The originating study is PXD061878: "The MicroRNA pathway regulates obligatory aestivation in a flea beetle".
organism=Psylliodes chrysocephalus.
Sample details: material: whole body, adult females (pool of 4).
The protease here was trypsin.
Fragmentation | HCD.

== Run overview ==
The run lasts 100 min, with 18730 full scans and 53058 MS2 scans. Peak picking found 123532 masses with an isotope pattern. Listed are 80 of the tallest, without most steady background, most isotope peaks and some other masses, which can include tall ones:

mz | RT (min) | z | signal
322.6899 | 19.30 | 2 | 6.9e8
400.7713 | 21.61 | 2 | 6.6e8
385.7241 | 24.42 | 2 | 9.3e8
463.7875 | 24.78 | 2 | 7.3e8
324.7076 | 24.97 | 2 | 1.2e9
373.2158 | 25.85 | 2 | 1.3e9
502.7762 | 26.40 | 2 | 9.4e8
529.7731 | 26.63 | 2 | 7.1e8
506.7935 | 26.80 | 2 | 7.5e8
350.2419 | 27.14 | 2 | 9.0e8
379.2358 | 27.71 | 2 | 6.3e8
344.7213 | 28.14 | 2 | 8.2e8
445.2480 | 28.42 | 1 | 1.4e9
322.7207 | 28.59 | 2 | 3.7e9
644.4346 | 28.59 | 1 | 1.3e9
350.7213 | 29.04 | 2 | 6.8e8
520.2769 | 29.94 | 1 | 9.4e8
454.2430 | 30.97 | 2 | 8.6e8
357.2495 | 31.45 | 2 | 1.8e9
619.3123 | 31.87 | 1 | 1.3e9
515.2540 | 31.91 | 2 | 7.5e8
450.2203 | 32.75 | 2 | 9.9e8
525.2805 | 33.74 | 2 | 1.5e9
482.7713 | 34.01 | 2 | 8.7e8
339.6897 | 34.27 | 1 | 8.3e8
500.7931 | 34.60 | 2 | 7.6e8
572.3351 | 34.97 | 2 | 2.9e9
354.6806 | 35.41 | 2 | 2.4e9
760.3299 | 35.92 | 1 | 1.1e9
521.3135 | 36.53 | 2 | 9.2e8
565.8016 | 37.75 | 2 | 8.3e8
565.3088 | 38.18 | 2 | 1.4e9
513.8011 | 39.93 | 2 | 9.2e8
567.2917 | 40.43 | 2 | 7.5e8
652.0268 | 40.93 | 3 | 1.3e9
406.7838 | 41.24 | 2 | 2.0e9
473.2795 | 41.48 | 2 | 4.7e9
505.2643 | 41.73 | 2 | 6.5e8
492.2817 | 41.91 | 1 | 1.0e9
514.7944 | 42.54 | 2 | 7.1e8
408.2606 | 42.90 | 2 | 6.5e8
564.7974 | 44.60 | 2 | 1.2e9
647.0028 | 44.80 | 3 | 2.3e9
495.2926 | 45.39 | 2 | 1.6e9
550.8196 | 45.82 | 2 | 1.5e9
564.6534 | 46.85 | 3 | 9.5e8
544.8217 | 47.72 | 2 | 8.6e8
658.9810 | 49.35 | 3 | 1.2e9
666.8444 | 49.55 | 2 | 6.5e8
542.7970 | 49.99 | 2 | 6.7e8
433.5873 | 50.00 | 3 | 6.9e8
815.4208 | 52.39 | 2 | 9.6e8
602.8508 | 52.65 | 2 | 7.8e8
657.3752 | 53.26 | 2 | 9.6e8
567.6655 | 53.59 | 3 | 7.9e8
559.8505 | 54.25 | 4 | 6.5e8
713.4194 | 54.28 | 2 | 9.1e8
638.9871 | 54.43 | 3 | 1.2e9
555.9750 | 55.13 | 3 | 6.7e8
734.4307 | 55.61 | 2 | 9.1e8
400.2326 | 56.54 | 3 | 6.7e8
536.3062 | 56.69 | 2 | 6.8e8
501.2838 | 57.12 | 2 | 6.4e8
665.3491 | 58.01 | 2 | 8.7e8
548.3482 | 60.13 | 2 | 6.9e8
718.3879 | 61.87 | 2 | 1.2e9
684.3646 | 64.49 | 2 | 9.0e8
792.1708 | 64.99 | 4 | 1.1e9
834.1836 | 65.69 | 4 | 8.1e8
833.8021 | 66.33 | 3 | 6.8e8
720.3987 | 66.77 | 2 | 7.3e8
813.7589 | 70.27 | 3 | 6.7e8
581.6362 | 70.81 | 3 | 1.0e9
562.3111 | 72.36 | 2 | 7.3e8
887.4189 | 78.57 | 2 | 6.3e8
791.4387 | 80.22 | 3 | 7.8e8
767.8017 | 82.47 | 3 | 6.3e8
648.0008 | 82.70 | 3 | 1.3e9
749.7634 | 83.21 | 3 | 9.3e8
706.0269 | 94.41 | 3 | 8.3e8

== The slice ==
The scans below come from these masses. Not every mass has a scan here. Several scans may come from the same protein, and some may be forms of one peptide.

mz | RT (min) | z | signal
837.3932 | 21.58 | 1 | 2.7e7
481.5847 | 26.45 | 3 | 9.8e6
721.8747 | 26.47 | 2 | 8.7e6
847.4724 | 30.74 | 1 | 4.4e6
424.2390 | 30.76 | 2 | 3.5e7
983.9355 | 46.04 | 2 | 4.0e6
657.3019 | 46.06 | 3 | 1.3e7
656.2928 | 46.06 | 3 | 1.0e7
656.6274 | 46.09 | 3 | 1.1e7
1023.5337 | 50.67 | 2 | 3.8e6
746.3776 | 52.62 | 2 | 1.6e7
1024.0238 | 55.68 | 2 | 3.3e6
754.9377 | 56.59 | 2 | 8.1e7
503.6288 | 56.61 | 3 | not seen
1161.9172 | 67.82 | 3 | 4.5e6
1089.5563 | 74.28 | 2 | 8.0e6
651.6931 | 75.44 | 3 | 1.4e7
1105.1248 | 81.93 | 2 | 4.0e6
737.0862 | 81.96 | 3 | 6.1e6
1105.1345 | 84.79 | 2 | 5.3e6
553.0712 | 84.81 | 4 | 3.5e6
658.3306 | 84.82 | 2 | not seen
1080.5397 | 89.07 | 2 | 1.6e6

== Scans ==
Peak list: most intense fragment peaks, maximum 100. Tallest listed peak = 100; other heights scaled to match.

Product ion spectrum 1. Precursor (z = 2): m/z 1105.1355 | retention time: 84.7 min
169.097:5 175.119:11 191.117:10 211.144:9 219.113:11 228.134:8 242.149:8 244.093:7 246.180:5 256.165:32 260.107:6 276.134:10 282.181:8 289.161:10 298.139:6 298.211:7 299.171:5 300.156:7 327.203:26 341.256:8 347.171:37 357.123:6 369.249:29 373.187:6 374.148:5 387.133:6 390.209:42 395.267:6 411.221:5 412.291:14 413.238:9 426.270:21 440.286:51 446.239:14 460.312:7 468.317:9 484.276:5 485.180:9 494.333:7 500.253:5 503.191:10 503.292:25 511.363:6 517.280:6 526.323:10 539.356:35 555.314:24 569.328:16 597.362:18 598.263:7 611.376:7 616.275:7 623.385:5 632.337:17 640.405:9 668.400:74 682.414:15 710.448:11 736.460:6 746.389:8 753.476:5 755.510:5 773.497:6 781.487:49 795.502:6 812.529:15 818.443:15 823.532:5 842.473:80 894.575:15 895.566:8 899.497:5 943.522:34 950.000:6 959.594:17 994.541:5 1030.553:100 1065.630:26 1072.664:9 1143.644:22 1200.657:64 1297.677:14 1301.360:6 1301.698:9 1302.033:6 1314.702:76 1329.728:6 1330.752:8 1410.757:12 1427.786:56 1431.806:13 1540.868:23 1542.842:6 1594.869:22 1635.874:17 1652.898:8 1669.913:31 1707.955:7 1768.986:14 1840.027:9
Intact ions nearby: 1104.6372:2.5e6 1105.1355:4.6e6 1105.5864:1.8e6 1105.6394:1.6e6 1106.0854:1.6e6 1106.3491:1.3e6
Annotated peaks: 175.119 [y1], 289.161 [y2], 390.209 [y3], 503.292 [y4], 632.337 [y5], 842.473 [y7], 943.522 [y8], 1030.553 [y9], 1143.644 [y10], 1200.657 [y11], 1314.702 [y12], 1427.786 [y13], 1540.868 [y14], 1669.913 [y15], 1768.986 [y16], 1840.027 [y17], 256.165 [b3], 369.249 [b4], 440.286 [b5], 539.356 [b6], 668.400 [b7], 781.487 [b8], 1065.630 [b11], 373.187 [y3-NH3], 1297.677 [y12-NH3], 1410.757 [y13-NH3], 1652.898 [y15-NH3], 341.256 [a4], 412.291 [a5], 511.363 [a6], 640.405 [a7], 211.144 [int(PI)], 228.134 [int(LN)], 298.211 [int(ALL)], 300.156 [int(AVE)], 413.238 [int(LAVE)]
Likeliest peptide: AALLAVEILNGISTPIEITNR at M+1
Assignment confidence: 99%

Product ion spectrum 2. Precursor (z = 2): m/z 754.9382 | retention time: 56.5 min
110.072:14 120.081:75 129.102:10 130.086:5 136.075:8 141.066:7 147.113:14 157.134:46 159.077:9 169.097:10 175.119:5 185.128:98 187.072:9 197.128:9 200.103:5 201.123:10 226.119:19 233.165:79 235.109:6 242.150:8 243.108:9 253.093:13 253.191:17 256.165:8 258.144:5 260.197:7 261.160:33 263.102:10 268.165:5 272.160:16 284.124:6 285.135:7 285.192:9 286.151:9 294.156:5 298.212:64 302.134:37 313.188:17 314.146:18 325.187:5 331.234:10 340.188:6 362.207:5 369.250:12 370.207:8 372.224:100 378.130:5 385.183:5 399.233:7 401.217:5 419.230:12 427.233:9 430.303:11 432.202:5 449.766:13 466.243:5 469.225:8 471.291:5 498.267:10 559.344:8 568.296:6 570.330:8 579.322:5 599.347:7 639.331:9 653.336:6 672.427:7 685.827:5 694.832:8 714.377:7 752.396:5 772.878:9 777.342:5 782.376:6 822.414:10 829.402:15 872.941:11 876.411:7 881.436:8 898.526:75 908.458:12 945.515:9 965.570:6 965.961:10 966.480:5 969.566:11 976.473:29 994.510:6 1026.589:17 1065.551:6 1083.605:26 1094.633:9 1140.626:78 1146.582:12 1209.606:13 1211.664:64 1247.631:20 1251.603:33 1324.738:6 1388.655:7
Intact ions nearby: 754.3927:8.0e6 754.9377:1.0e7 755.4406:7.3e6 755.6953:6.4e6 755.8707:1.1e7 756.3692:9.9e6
Annotated peaks: 147.113 [y1], 260.197 [y2], 331.234 [y3], 430.303 [y4], 559.344 [y5], 672.427 [y6], 898.526 [y8], 449.766 [y8²⁺], 969.566 [y9], 1026.589 [y10], 1083.605 [y11], 1140.626 [y12], 1211.664 [y13], 1324.738 [y14], 185.128 [b2], 298.212 [b3], 369.250 [b4], 129.102 [y1-H2O], 130.086 [y1-NH3], 157.134 [a2], 226.119 [int(GAP)], 242.150 [int(IAG)], 243.108 [int(AGGG)], 340.188 [int(PEI)], 568.296 [int(PEIEV)], 639.331 [int(PEIEVA)]
Likeliest peptide: ALIAGGGAPEIEVALK
Assignment confidence: 99%

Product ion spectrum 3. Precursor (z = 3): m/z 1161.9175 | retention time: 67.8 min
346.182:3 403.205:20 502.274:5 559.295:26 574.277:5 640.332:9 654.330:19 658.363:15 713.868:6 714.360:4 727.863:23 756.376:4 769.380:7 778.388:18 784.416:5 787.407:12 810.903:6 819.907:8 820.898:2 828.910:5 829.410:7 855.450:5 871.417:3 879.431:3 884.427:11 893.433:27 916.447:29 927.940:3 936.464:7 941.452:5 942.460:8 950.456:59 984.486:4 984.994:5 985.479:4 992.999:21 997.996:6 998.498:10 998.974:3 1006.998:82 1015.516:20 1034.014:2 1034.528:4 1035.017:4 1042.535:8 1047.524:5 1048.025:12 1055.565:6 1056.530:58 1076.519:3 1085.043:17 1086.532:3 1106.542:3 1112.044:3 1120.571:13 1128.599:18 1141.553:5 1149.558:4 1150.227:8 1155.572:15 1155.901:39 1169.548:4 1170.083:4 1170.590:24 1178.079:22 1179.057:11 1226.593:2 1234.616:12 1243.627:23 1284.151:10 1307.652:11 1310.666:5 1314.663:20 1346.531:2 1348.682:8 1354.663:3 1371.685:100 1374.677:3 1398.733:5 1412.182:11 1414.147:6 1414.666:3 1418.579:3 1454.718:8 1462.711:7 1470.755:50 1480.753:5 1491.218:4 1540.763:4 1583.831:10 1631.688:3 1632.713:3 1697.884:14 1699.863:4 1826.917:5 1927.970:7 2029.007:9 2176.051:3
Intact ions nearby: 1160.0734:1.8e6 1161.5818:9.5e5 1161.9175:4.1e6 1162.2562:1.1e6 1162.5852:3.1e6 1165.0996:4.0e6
Annotated peaks: 346.182 [y3], 403.205 [y4], 502.274 [y5], 559.295 [y6], 658.363 [y7], 787.407 [y8], 916.447 [y9], 1015.516 [y10], 1128.599 [y11], 1243.627 [y12], 1314.663 [y13], 1371.685 [y14], 1470.755 [y15], 1583.831 [y16], 1697.884 [y17], 1826.917 [y18], 1927.970 [y19], 2029.007 [y20], 574.277 [b5], 784.416 [b7], 855.450 [b8], 1055.565 [b10], 1170.590 [b11], 1307.652 [b12], 654.330 [b12²⁺], 1454.718 [b13], 727.863 [b13²⁺], 778.388 [b14²⁺], 828.910 [b15²⁺], 893.433 [b16²⁺], 950.456 [b17²⁺], 1006.998 [b18²⁺], 1056.530 [b19²⁺], 1085.043 [b20²⁺], 1178.079 [b22²⁺], 1234.616 [b23²⁺], 1284.151 [b24²⁺], 1348.682 [b25²⁺], 1540.763 [b29²⁺], 998.498 [y10-NH3], 1226.593 [y12-NH3], 1354.663 [y14-NH3], 819.907 [b15-H2O²⁺], 884.427 [b16-H2O²⁺], 941.452 [b17-H2O²⁺], 997.996 [b18-H2O²⁺], 1047.524 [b19-H2O²⁺], 1048.025 [b19-NH3²⁺], 1076.519 [b20-NH3²⁺], 1112.044 [b21-NH3²⁺], 1155.572 [parent-H2O³⁺], 1155.901 [parent-NH3³⁺], 829.410 [b15²⁺ iso1]
Likeliest peptide: SLGC[Carbamidomethyl]RPIASLDHFTTENLVGADLVEEVGVGGNR at M+1
Assignment confidence: 99%

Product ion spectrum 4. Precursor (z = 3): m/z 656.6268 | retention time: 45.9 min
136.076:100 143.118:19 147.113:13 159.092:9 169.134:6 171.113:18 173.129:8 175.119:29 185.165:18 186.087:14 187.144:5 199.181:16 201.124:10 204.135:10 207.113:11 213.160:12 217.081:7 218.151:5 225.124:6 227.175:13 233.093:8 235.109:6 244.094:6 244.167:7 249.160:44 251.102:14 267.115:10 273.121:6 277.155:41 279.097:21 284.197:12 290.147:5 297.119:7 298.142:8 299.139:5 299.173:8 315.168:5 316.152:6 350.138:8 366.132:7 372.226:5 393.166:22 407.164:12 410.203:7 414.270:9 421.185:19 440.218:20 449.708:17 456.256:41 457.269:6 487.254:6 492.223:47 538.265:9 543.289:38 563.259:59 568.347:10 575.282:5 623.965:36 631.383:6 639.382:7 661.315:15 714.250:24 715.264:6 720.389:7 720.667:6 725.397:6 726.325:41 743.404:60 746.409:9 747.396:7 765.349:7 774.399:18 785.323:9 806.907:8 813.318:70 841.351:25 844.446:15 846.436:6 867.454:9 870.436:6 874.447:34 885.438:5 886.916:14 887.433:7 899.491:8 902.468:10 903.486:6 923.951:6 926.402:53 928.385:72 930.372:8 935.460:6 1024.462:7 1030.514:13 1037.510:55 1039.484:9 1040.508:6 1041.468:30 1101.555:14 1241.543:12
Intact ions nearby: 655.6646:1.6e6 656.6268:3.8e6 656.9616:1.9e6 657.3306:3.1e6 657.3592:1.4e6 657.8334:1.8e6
Annotated peaks: 175.119 [y1], 290.147 [y2], 421.185 [y3], 492.223 [y4], 563.259 [y5], 726.325 [y6], 841.351 [y7], 928.385 [y8], 1041.468 [y9], 217.081 [b2], 714.250 [b6], 813.318 [b7], 407.164 [b7²⁺], 926.402 [b8], 1039.484 [b9], 1241.543 [b11], 273.121 [y2-NH3], 785.323 [a7], 298.142 [int(ISD-H2O)], 316.152 [int(ISD)], 366.132 [int(SDY)], 136.076 [imm(Y)]
Likeliest peptide: TDMDHNVIISDYAAMDR at M+1
Assignment confidence: 99%

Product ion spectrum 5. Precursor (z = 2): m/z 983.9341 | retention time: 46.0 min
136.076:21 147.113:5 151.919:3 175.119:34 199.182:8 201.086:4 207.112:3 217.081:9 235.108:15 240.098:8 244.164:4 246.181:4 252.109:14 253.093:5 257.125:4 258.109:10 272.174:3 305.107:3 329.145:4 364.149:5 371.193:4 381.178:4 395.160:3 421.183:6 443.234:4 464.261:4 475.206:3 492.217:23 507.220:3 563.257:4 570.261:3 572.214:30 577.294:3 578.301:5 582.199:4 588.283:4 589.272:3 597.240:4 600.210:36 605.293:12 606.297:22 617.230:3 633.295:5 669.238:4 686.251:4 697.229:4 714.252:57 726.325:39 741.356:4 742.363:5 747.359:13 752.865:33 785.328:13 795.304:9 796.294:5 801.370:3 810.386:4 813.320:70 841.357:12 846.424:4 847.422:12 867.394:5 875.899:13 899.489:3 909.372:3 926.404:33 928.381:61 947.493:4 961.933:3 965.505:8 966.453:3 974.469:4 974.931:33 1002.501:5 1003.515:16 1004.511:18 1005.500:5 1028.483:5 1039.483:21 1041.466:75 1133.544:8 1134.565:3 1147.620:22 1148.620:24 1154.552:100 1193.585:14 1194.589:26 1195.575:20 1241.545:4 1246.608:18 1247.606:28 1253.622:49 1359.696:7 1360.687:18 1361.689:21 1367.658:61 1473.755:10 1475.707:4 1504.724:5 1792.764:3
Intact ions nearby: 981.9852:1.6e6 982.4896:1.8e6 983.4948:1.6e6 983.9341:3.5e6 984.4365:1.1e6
Annotated peaks: 175.119 [y1], 421.183 [y3], 492.217 [y4], 563.257 [y5], 726.325 [y6], 841.357 [y7], 928.381 [y8], 1041.466 [y9], 1154.552 [y10], 1253.622 [y11], 1367.658 [y12], 1504.724 [y13], 752.865 [y13²⁺], 810.386 [y14²⁺], 875.899 [y15²⁺], 217.081 [b2], 600.210 [b5], 714.252 [b6], 813.320 [b7], 926.404 [b8], 1039.483 [b9], 1241.545 [b11], 1792.764 [b16], 801.370 [y14-H2O²⁺], 867.394 [y15-NH3²⁺], 582.199 [b5-H2O], 697.229 [b6-NH3], 795.304 [b7-H2O], 796.294 [b7-NH3], 909.372 [b8-NH3], 572.214 [a5], 785.328 [a7], 974.931 [parent-H2O²⁺], 207.112 [int(YA-CO)], 235.108 [int(YA)], 252.109 [int(HN)], 253.093 [int(DH)], 464.261 [int(HNVI)], 136.076 [imm(Y)]
Likeliest peptide: TDMDHNVIISDYAAMDR
Assignment confidence: 99%

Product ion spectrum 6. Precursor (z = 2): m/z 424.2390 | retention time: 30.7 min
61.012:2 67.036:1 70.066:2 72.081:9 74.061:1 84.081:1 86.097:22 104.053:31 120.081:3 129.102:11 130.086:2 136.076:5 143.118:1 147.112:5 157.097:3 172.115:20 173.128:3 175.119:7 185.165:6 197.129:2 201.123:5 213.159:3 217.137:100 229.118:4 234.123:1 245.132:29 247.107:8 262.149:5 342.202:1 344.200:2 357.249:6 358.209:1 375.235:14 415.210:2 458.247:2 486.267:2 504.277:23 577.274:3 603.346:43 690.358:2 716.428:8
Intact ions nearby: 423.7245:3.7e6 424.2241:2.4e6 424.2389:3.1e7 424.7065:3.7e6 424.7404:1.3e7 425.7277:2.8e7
Annotated peaks: 175.119 [y1], 262.149 [y2], 375.235 [y3], 504.277 [y4], 603.346 [y5], 716.428 [y6], 245.132 [b2], 344.200 [b3], 358.209 [y3-NH3], 486.267 [y4-H2O], 217.137 [a2], 173.128 [int(LS-CO)], 185.165 [int(LV-CO)], 201.123 [int(LS)], 213.159 [int(LV)], 229.118 [int(VE)], 342.202 [int(LVE)], 72.081 [imm(V)], 86.097 [imm(L/I)], 104.053 [imm(M)]
Likeliest peptide: MLVELSR
Assignment confidence: 99%

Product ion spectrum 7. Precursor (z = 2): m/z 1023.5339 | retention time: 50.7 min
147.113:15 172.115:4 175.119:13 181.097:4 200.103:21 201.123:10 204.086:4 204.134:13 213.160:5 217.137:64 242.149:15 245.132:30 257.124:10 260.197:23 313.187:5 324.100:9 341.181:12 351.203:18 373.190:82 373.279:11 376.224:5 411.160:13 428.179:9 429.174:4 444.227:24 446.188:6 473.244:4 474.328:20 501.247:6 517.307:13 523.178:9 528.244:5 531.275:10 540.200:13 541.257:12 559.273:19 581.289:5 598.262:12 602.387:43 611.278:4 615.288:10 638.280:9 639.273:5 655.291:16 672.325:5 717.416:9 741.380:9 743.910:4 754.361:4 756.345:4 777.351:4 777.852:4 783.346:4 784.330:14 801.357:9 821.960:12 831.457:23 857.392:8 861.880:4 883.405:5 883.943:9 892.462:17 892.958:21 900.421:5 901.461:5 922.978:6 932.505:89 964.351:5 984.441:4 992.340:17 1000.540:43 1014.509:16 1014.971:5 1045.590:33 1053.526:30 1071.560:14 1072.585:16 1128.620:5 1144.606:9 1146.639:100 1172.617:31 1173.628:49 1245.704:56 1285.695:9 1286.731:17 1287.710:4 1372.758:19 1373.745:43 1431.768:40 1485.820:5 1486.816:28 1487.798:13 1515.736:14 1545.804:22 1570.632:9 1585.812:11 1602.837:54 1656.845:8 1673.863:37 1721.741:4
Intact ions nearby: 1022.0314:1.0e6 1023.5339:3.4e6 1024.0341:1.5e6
Annotated peaks: 147.113 [y1], 260.197 [y2], 373.279 [y3], 474.328 [y4], 602.387 [y6], 717.416 [y7], 831.457 [y8], 932.505 [y9], 1045.590 [y10], 1146.639 [y11], 1245.704 [y12], 1431.768 [y14], 1545.804 [y15], 1602.837 [y16], 1673.863 [y17], 901.461 [y18²⁺], 245.132 [b2], 373.190 [b3], 444.227 [b4], 501.247 [b5], 615.288 [b6], 801.357 [b8], 900.421 [b9], 1128.620 [y11-H2O], 1585.812 [y16-NH3], 1656.845 [y17-NH3], 892.462 [y18-H2O²⁺], 892.958 [y18-NH3²⁺], 598.262 [b6-NH3], 655.291 [b7-NH3], 783.346 [b8-H2O], 784.330 [b8-NH3], 883.405 [b9-NH3], 984.441 [b10-NH3], 217.137 [a2], 200.103 [int(QA)], 201.123 [int(VT)], 242.149 [int(IQ)], 257.124 [int(QAG)], 313.187 [int(IQA)]
Likeliest peptide: MIQAGNGEVTITNDGATILK
Assignment confidence: 99%

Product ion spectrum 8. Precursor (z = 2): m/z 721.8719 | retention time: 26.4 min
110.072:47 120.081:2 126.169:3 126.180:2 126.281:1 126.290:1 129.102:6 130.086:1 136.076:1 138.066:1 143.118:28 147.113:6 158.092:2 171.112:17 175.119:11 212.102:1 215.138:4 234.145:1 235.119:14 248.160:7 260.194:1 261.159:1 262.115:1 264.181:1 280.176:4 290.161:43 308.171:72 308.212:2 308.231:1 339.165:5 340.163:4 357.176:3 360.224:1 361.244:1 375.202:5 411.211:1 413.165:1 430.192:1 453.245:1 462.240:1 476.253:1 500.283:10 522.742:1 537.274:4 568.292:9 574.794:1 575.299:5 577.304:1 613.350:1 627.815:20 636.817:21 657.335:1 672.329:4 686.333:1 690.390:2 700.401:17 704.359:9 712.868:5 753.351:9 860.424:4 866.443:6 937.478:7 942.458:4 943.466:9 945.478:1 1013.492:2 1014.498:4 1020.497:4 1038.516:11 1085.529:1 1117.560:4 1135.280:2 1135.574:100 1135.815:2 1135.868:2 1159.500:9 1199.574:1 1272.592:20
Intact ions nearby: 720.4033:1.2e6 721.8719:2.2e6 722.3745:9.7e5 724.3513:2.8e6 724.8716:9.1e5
Annotated peaks: 175.119 [y1], 537.274 [y4], 753.351 [y6], 866.443 [y7], 937.478 [y8], 1038.516 [y9], 1135.574 [y10], 568.292 [y10²⁺], 636.817 [y11²⁺], 171.112 [b2], 308.171 [b3], 577.304 [b6], 690.390 [b7], 158.092 [y1-NH3], 1020.497 [y9-H2O], 1117.560 [y10-H2O], 627.815 [y11-H2O²⁺], 290.161 [b3-H2O], 143.118 [a2], 280.176 [a3], 712.868 [parent-H2O²⁺], 235.119 [int(HP)], 110.072 [imm(H)], 120.081 [imm(F)]
Likeliest peptide: GIHPTAISESFQR
Assignment confidence: 99%

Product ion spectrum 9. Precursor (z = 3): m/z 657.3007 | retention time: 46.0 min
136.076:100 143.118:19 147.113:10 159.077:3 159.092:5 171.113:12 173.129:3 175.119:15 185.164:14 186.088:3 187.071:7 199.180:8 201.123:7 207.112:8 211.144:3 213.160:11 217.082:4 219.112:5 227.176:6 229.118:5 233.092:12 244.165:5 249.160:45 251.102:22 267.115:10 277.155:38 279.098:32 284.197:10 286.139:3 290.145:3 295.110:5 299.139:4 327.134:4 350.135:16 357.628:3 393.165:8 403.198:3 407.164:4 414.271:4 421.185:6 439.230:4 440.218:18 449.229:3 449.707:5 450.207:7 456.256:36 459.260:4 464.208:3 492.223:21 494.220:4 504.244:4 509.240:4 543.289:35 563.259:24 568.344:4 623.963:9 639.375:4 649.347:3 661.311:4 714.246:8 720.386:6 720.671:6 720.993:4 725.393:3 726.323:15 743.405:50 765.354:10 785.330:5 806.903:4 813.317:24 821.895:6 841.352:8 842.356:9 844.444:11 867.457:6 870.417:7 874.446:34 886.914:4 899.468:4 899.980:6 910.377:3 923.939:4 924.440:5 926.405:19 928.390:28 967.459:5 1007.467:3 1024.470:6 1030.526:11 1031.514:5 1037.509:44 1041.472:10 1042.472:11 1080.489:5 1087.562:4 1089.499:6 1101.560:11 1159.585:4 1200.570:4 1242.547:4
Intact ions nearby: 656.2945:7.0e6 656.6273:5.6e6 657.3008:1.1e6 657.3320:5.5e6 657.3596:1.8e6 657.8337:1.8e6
Annotated peaks: 175.119 [y1], 290.145 [y2], 421.185 [y3], 492.223 [y4], 563.259 [y5], 726.323 [y6], 841.352 [y7], 928.390 [y8], 1041.472 [y9], 217.082 [b2], 714.246 [b6], 357.628 [b6²⁺], 813.317 [b7], 407.164 [b7²⁺], 926.405 [b8], 910.377 [y8-H2O], 350.135 [int(DYA)], 136.076 [imm(Y)], 842.356 [y7 iso1], 1042.472 [y9 iso1]
Likeliest peptide: TDMDHNVIISDYAAMDR at M+3
Assignment confidence: 90%

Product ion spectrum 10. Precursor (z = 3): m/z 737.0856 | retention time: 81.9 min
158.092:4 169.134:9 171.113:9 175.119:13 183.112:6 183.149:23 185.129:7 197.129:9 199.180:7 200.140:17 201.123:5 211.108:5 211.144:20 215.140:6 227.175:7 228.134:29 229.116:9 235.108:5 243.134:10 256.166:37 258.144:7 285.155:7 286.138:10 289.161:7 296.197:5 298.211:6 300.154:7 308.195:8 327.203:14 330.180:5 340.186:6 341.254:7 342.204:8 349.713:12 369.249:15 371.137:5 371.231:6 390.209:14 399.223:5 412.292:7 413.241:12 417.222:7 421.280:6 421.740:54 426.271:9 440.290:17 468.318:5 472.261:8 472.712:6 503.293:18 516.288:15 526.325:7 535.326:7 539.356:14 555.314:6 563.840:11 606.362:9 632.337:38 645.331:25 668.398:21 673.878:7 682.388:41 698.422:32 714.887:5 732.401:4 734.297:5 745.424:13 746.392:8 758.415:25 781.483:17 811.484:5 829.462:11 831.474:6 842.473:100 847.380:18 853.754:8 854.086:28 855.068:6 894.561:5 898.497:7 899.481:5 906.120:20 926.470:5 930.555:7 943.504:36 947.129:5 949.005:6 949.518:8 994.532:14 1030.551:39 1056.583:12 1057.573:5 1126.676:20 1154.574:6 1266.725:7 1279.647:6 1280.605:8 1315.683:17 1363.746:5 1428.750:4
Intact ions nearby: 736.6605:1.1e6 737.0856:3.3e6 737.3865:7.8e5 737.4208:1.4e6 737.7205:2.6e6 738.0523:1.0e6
Annotated peaks: 175.119 [y1], 289.161 [y2], 390.209 [y3], 503.293 [y4], 632.337 [y5], 745.424 [y6], 842.473 [y7], 421.740 [y7²⁺], 472.261 [y8²⁺], 1030.551 [y9], 1315.683 [y12], 714.887 [y13²⁺], 256.166 [b3], 369.249 [b4], 440.290 [b5], 539.356 [b6], 668.398 [b7], 781.483 [b8], 894.561 [b9], 1266.725 [b13], 158.092 [y1-NH3], 341.254 [a4], 412.292 [a5], 258.144 [int(GIS)], 286.138 [int(LN[Deamidated]G)], 298.211 [int(ALL)], 300.154 [int(AVE)], 340.186 [int(PIE)], 342.204 [int(VEI)], 399.223 [int(ILN[Deamidated]G)], 413.241 [int(LAVE)]
Likeliest peptide: AALLAVEILN[Deamidated]GISTPIEITNR
Assignment confidence: 95%

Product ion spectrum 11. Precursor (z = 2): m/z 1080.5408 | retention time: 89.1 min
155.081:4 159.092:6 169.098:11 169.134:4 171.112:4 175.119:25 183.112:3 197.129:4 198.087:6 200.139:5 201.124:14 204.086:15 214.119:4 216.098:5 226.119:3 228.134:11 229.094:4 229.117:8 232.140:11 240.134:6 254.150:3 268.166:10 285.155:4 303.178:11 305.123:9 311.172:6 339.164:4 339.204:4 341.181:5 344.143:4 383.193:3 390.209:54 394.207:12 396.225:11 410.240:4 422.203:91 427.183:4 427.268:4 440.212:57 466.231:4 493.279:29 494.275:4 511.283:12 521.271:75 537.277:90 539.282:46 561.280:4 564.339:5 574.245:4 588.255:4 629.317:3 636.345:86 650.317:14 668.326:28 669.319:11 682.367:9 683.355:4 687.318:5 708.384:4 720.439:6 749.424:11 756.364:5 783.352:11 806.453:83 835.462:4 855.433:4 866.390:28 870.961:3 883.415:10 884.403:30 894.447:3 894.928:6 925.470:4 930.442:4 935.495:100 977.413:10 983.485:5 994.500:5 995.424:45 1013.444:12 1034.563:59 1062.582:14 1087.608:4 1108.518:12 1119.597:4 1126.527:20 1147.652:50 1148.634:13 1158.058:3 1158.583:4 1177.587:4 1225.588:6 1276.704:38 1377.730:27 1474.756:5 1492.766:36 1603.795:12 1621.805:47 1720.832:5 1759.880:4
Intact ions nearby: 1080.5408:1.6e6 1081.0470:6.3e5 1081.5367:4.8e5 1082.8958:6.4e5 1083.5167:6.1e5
Annotated peaks: 175.119 [y1], 303.178 [y2], 390.209 [y3], 537.277 [y4], 636.345 [y5], 749.424 [y6], 806.453 [y7], 935.495 [y8], 1034.563 [y9], 1147.652 [y10], 1276.704 [y11], 1377.730 [y12], 1492.766 [y13], 1621.805 [y14], 339.164 [b4], 440.212 [b5], 539.282 [b6], 668.326 [b7], 783.352 [b8], 884.403 [b9], 1013.444 [b10], 1126.527 [b11], 1225.588 [b12], 1474.756 [y13-H2O], 1603.795 [y14-H2O], 422.203 [b5-H2O], 521.271 [b6-H2O], 650.317 [b7-H2O], 866.390 [b9-H2O], 995.424 [b10-H2O], 1108.518 [b11-H2O], 197.129 [a2], 254.150 [a3], 311.172 [a4], 171.112 [int(LG)], 183.112 [int(TV-H2O)], 198.087 [int(SQ-H2O)], 201.124 [int(TV)], 216.098 [int(SQ)], 228.134 [int(LGG)], 229.117 [int(VE)], 344.143 [int(VED)]
Likeliest peptide: [Gln->pyro-Glu]-QLGGTVEDTELVEGIVFSQR
Assignment confidence: 99%

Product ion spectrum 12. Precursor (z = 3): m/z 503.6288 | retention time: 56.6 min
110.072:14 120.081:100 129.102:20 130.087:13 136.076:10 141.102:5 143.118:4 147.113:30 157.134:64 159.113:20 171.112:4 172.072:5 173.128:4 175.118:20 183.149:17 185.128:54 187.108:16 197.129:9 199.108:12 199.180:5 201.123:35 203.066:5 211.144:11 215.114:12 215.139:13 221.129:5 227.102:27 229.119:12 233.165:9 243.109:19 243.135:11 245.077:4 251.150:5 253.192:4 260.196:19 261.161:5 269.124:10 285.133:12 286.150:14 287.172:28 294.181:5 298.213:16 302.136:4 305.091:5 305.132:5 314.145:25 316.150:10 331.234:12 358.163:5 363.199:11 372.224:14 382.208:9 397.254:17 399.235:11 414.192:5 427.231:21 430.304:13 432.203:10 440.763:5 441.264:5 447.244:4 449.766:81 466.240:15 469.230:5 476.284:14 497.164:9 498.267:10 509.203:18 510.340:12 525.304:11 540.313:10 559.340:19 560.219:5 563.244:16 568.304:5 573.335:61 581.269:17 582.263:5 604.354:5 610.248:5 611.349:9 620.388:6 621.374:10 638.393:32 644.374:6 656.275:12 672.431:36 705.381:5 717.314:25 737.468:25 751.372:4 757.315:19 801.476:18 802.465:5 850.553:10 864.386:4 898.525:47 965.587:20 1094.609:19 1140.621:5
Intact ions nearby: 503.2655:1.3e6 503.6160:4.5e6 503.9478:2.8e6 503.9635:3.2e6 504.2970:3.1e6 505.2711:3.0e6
Same neutral mass as scan 2, at another charge and at about the same time. The peaks in common include that scan's y2, y3, y4, y5, y6, y8, y8²⁺ and y12.
Annotated peaks: 147.113 [y1], 260.196 [y2], 331.234 [y3], 430.304 [y4], 559.340 [y5], 672.431 [y6], 801.476 [y7], 898.525 [y8], 449.766 [y8²⁺], 1140.621 [y12], 185.128 [b2], 298.213 [b3], 540.313 [b7], 611.349 [b8], 129.102 [y1-H2O], 130.087 [y1-NH3], 440.763 [y8-H2O²⁺], 476.284 [y9-H2O²⁺], 157.134 [a2], 172.072 [int(GGG)], 243.109 [int(AGGG)], 469.230 [int(PEIE)], 441.264 [y8-H2O²⁺ iso1]
Likeliest peptide: ALIAGGGAPEIEVALK
Assignment confidence: 99%
Probable co-eluting peptide: VSDIEDLVQLHLK (3+, m/z 503.62): 187.108 [b2], 302.136 [b3], 397.254 [y3], 510.340 [y4], 737.468 [y6], 850.553 [y7]

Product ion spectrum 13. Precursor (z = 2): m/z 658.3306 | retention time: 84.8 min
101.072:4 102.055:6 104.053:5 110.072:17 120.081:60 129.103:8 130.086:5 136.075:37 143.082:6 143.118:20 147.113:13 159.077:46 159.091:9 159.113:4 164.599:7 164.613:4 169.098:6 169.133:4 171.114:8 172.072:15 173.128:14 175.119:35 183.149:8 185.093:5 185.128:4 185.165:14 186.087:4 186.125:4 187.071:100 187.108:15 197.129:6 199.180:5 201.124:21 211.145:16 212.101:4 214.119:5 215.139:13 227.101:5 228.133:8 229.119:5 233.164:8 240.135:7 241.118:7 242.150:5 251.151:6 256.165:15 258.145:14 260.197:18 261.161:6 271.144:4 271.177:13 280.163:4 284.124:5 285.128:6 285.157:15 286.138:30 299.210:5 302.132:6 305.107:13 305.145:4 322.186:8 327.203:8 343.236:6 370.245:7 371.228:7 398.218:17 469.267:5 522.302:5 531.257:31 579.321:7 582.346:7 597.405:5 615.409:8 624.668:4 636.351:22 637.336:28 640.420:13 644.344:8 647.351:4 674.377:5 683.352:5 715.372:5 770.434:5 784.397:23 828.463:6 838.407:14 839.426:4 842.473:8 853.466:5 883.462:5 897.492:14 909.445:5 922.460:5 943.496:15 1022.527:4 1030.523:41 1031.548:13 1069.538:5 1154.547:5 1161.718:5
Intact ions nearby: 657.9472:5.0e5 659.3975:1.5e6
Annotated peaks: 531.257 [y4], 644.344 [y5], 715.372 [y6], 828.463 [y7], 943.496 [y8], 1030.523 [y9], 187.071 [b2], 286.138 [b3], 922.460 [b9], 1069.538 [b10], 229.119 [y2-H2O], 159.077 [a2], 258.145 [a3], 284.124 [int(VSD-H2O)], 302.132 [int(VSD)], 322.186 [int(ALH)], 398.218 [int(LHF)], 110.072 [imm(H)], 120.081 [imm(F)]
Likeliest peptide: DAVSDLALHFLD
Assignment confidence: 99%

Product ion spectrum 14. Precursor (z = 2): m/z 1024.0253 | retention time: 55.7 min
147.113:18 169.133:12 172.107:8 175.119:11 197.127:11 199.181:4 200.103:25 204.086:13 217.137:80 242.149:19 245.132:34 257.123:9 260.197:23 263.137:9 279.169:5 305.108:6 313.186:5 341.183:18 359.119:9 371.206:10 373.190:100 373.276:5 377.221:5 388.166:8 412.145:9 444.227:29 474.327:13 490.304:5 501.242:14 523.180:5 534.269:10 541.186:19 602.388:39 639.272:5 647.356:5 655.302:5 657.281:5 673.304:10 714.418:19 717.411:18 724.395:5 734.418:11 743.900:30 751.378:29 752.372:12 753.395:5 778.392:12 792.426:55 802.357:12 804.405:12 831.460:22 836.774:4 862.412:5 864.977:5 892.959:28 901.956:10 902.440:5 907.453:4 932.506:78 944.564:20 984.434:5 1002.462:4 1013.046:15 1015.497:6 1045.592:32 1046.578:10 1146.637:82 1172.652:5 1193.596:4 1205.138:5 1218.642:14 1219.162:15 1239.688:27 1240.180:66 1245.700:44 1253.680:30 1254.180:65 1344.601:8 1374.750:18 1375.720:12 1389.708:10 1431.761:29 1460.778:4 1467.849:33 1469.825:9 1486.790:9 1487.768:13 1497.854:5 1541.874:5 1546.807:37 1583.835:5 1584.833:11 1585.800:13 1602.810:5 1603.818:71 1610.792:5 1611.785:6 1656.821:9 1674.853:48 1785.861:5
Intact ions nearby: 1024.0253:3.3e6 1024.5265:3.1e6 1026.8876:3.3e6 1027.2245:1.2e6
Against scan 7, this peptide measures about 0.98 Da heavier. Shared peaks include that scan's y6, y7, y8, y9, y10, y11, y12 and y14. Moved by the same mass, divided by the ion's charge: scan 7's y15 to 1546.807, y16 to 1603.818, y17 to 1674.853, y18²⁺ to 901.956.
Annotated peaks: 147.113 [y1], 260.197 [y2], 373.276 [y3], 474.327 [y4], 602.388 [y6], 717.411 [y7], 831.460 [y8], 932.506 [y9], 1045.592 [y10], 1146.637 [y11], 1245.700 [y12], 1374.750 [y13], 1431.761 [y14], 1546.807 [y15], 1603.818 [y16], 1674.853 [y17], 901.956 [y18²⁺], 245.132 [b2], 373.190 [b3], 444.227 [b4], 501.242 [b5], 673.304 [b7], 1002.462 [b10], 1585.800 [y16-H2O], 1656.821 [y17-H2O], 1785.861 [y18-NH3], 892.959 [y18-H2O²⁺], 984.434 [b10-H2O], 217.137 [a2], 1015.497 [parent-NH3²⁺], 172.107 [int(QA-CO)], 200.103 [int(QA)], 242.149 [int(IQ)], 257.123 [int(QAG)], 313.186 [int(IQA)], 359.119 [int(GN[Deamidated]GE)]
Likeliest peptide: MIQAGN[Deamidated]GEVTITNDGATILK
Assignment confidence: 99%

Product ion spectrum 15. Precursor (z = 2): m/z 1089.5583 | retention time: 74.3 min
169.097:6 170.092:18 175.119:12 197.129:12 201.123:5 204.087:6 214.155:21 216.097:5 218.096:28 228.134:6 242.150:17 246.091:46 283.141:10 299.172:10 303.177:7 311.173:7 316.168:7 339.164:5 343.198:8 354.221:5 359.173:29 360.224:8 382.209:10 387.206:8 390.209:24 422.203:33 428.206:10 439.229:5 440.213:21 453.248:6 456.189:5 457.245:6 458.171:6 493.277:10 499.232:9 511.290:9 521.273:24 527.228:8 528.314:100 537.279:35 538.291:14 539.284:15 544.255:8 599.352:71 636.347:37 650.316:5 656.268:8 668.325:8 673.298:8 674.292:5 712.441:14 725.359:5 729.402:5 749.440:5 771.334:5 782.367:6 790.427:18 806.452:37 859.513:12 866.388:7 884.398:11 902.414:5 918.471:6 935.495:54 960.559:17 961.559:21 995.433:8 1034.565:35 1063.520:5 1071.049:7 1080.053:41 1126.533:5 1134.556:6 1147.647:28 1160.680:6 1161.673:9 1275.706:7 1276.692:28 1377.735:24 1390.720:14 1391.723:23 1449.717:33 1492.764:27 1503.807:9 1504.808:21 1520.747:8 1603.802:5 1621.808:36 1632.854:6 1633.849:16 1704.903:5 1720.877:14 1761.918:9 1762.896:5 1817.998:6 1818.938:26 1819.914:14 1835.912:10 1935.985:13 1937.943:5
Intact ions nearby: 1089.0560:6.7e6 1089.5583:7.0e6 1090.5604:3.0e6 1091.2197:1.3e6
Annotated peaks: 175.119 [y1], 303.177 [y2], 390.209 [y3], 537.279 [y4], 636.347 [y5], 806.452 [y7], 935.495 [y8], 1034.565 [y9], 1147.647 [y10], 1276.692 [y11], 1377.735 [y12], 1492.764 [y13], 1621.808 [y14], 1720.877 [y15], 242.150 [b2], 299.172 [b3], 457.245 [b5], 918.471 [y8-NH3], 1603.802 [y14-H2O], 339.164 [b4-NH3], 439.229 [b5-H2O], 440.213 [b5-NH3], 539.284 [b6-NH3], 668.325 [b7-NH3], 782.367 [b8-H2O], 884.398 [b9-NH3], 1126.533 [b11-NH3], 214.155 [a2], 1080.053 [parent-H2O²⁺], 216.097 [int(GGT)], 228.134 [int(LGG)]
Likeliest peptide: QLGGTVEDTELVEGIVFSQR at M+1
Assignment confidence: 99%

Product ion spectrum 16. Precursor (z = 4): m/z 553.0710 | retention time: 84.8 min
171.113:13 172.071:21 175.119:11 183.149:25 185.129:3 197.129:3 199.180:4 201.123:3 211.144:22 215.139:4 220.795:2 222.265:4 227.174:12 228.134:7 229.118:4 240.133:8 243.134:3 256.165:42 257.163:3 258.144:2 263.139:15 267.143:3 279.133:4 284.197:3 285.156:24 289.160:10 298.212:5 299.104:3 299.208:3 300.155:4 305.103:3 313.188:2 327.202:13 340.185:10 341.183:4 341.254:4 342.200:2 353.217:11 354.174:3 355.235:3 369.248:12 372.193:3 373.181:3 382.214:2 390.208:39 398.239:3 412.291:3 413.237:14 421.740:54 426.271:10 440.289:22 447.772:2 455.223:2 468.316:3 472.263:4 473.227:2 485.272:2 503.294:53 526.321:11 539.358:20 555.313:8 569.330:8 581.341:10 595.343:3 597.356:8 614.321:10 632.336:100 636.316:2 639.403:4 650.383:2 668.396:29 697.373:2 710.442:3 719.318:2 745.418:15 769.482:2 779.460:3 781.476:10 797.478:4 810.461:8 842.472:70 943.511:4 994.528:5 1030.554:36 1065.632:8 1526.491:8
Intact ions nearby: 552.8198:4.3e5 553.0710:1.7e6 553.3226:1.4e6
Annotated peaks: 175.119 [y1], 289.160 [y2], 390.208 [y3], 503.294 [y4], 632.336 [y5], 745.418 [y6], 842.472 [y7], 421.740 [y7²⁺], 943.511 [y8], 472.263 [y8²⁺], 1030.554 [y9], 256.165 [b3], 369.248 [b4], 440.289 [b5], 539.358 [b6], 668.396 [b7], 781.476 [b8], 1065.632 [b11], 372.193 [y3-H2O], 373.181 [y3-NH3], 614.321 [y5-H2O], 650.383 [b7-H2O], 341.254 [a4], 412.291 [a5], 171.113 [int(AV)], 172.071 [int(NG)], 183.149 [int(PI-CO)], 185.129 [int(AL)], 197.129 [int(IT-H2O)], 199.180 [int(LL-CO)], 201.123 [int(IS)], 211.144 [int(PI)], 215.139 [int(IT)], 227.174 [int(LL)], 228.134 [int(LN)], 229.118 [int(VE)], 240.133 [int(GIS-H2O)], 243.134 [int(EI)], 258.144 [int(GIS)], 284.197 [int(LAV)], 285.156 [int(LNG)], 298.212 [int(ALL)], 300.155 [int(AVE)], 340.185 [int(PIE)], 342.200 [int(VEI)], 398.239 [int(ILNG)], 413.237 [int(LAVE)]
Likeliest peptide: AALLAVEILNGISTPIEITNR at M+1
Assignment confidence: 98%

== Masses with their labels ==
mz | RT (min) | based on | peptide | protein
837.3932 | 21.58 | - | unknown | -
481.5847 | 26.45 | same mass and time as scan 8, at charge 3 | GIHPTAISESFQR | T-complex protein 1 subunit delta (A0A9P0GAJ2)
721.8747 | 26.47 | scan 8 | GIHPTAISESFQR | T-complex protein 1 subunit delta (A0A9P0GAJ2)
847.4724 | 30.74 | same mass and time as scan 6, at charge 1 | MLVELSR | T-complex protein 1 subunit delta (A0A9P0GAJ2)
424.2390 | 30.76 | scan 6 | MLVELSR | T-complex protein 1 subunit delta (A0A9P0GAJ2)
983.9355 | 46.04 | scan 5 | TDMDHNVIISDYAAMDR | T-complex protein 1 subunit delta (A0A9P0GAJ2)
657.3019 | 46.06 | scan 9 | TDMDHNVIISDYAAMDR at M+3 | T-complex protein 1 subunit delta (A0A9P0GAJ2)
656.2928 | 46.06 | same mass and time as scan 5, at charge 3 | TDMDHNVIISDYAAMDR | T-complex protein 1 subunit delta (A0A9P0GAJ2)
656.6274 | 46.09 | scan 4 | TDMDHNVIISDYAAMDR at M+1 | T-complex protein 1 subunit delta (A0A9P0GAJ2)
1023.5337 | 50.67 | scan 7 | MIQAGNGEVTITNDGATILK | T-complex protein 1 subunit delta (A0A9P0GAJ2)
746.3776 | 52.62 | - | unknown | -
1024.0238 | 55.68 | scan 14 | MIQAGN[Deamidated]GEVTITNDGATILK | T-complex protein 1 subunit delta (A0A9P0GAJ2)
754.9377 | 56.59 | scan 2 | ALIAGGGAPEIEVALK | T-complex protein 1 subunit delta (A0A9P0GAJ2)
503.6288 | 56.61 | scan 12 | ALIAGGGAPEIEVALK | T-complex protein 1 subunit delta (A0A9P0GAJ2)
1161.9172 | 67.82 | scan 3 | SLGC[Carbamidomethyl]RPIASLDHFTTENLVGADLVEEVGVGGNR at M+1 | T-complex protein 1 subunit delta (A0A9P0GAJ2)
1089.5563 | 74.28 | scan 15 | QLGGTVEDTELVEGIVFSQR at M+1 | T-complex protein 1 subunit delta (A0A9P0GAJ2)
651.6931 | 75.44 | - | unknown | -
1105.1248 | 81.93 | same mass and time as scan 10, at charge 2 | AALLAVEILN[Deamidated]GISTPIEITNR | T-complex protein 1 subunit delta (A0A9P0GAJ2)
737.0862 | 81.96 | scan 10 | AALLAVEILN[Deamidated]GISTPIEITNR | T-complex protein 1 subunit delta (A0A9P0GAJ2)
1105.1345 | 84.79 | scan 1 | AALLAVEILNGISTPIEITNR at M+1 | T-complex protein 1 subunit delta (A0A9P0GAJ2)
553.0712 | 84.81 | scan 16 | AALLAVEILNGISTPIEITNR at M+1 | T-complex protein 1 subunit delta (A0A9P0GAJ2)
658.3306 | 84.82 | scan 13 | DAVSDLALHFLD | T-complex protein 1 subunit delta (A0A9P0GAJ2)
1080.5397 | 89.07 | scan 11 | [Gln->pyro-Glu]-QLGGTVEDTELVEGIVFSQR | T-complex protein 1 subunit delta (A0A9P0GAJ2)

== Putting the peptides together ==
- Scans 1, 2, 3, 4, 5, 6, 7, 8, 9, 10, 11, 12, 13, 14, 15 and 16: 9 peptides of T-complex protein 1 subunit delta (PSYICH_LOCUS4729, A0A9P0GAJ2). These scans cover residues 53-72, 83-89, 120-153, 206-225, 252-268, 301-312, 333-365 and 413-428 of its 540 residues.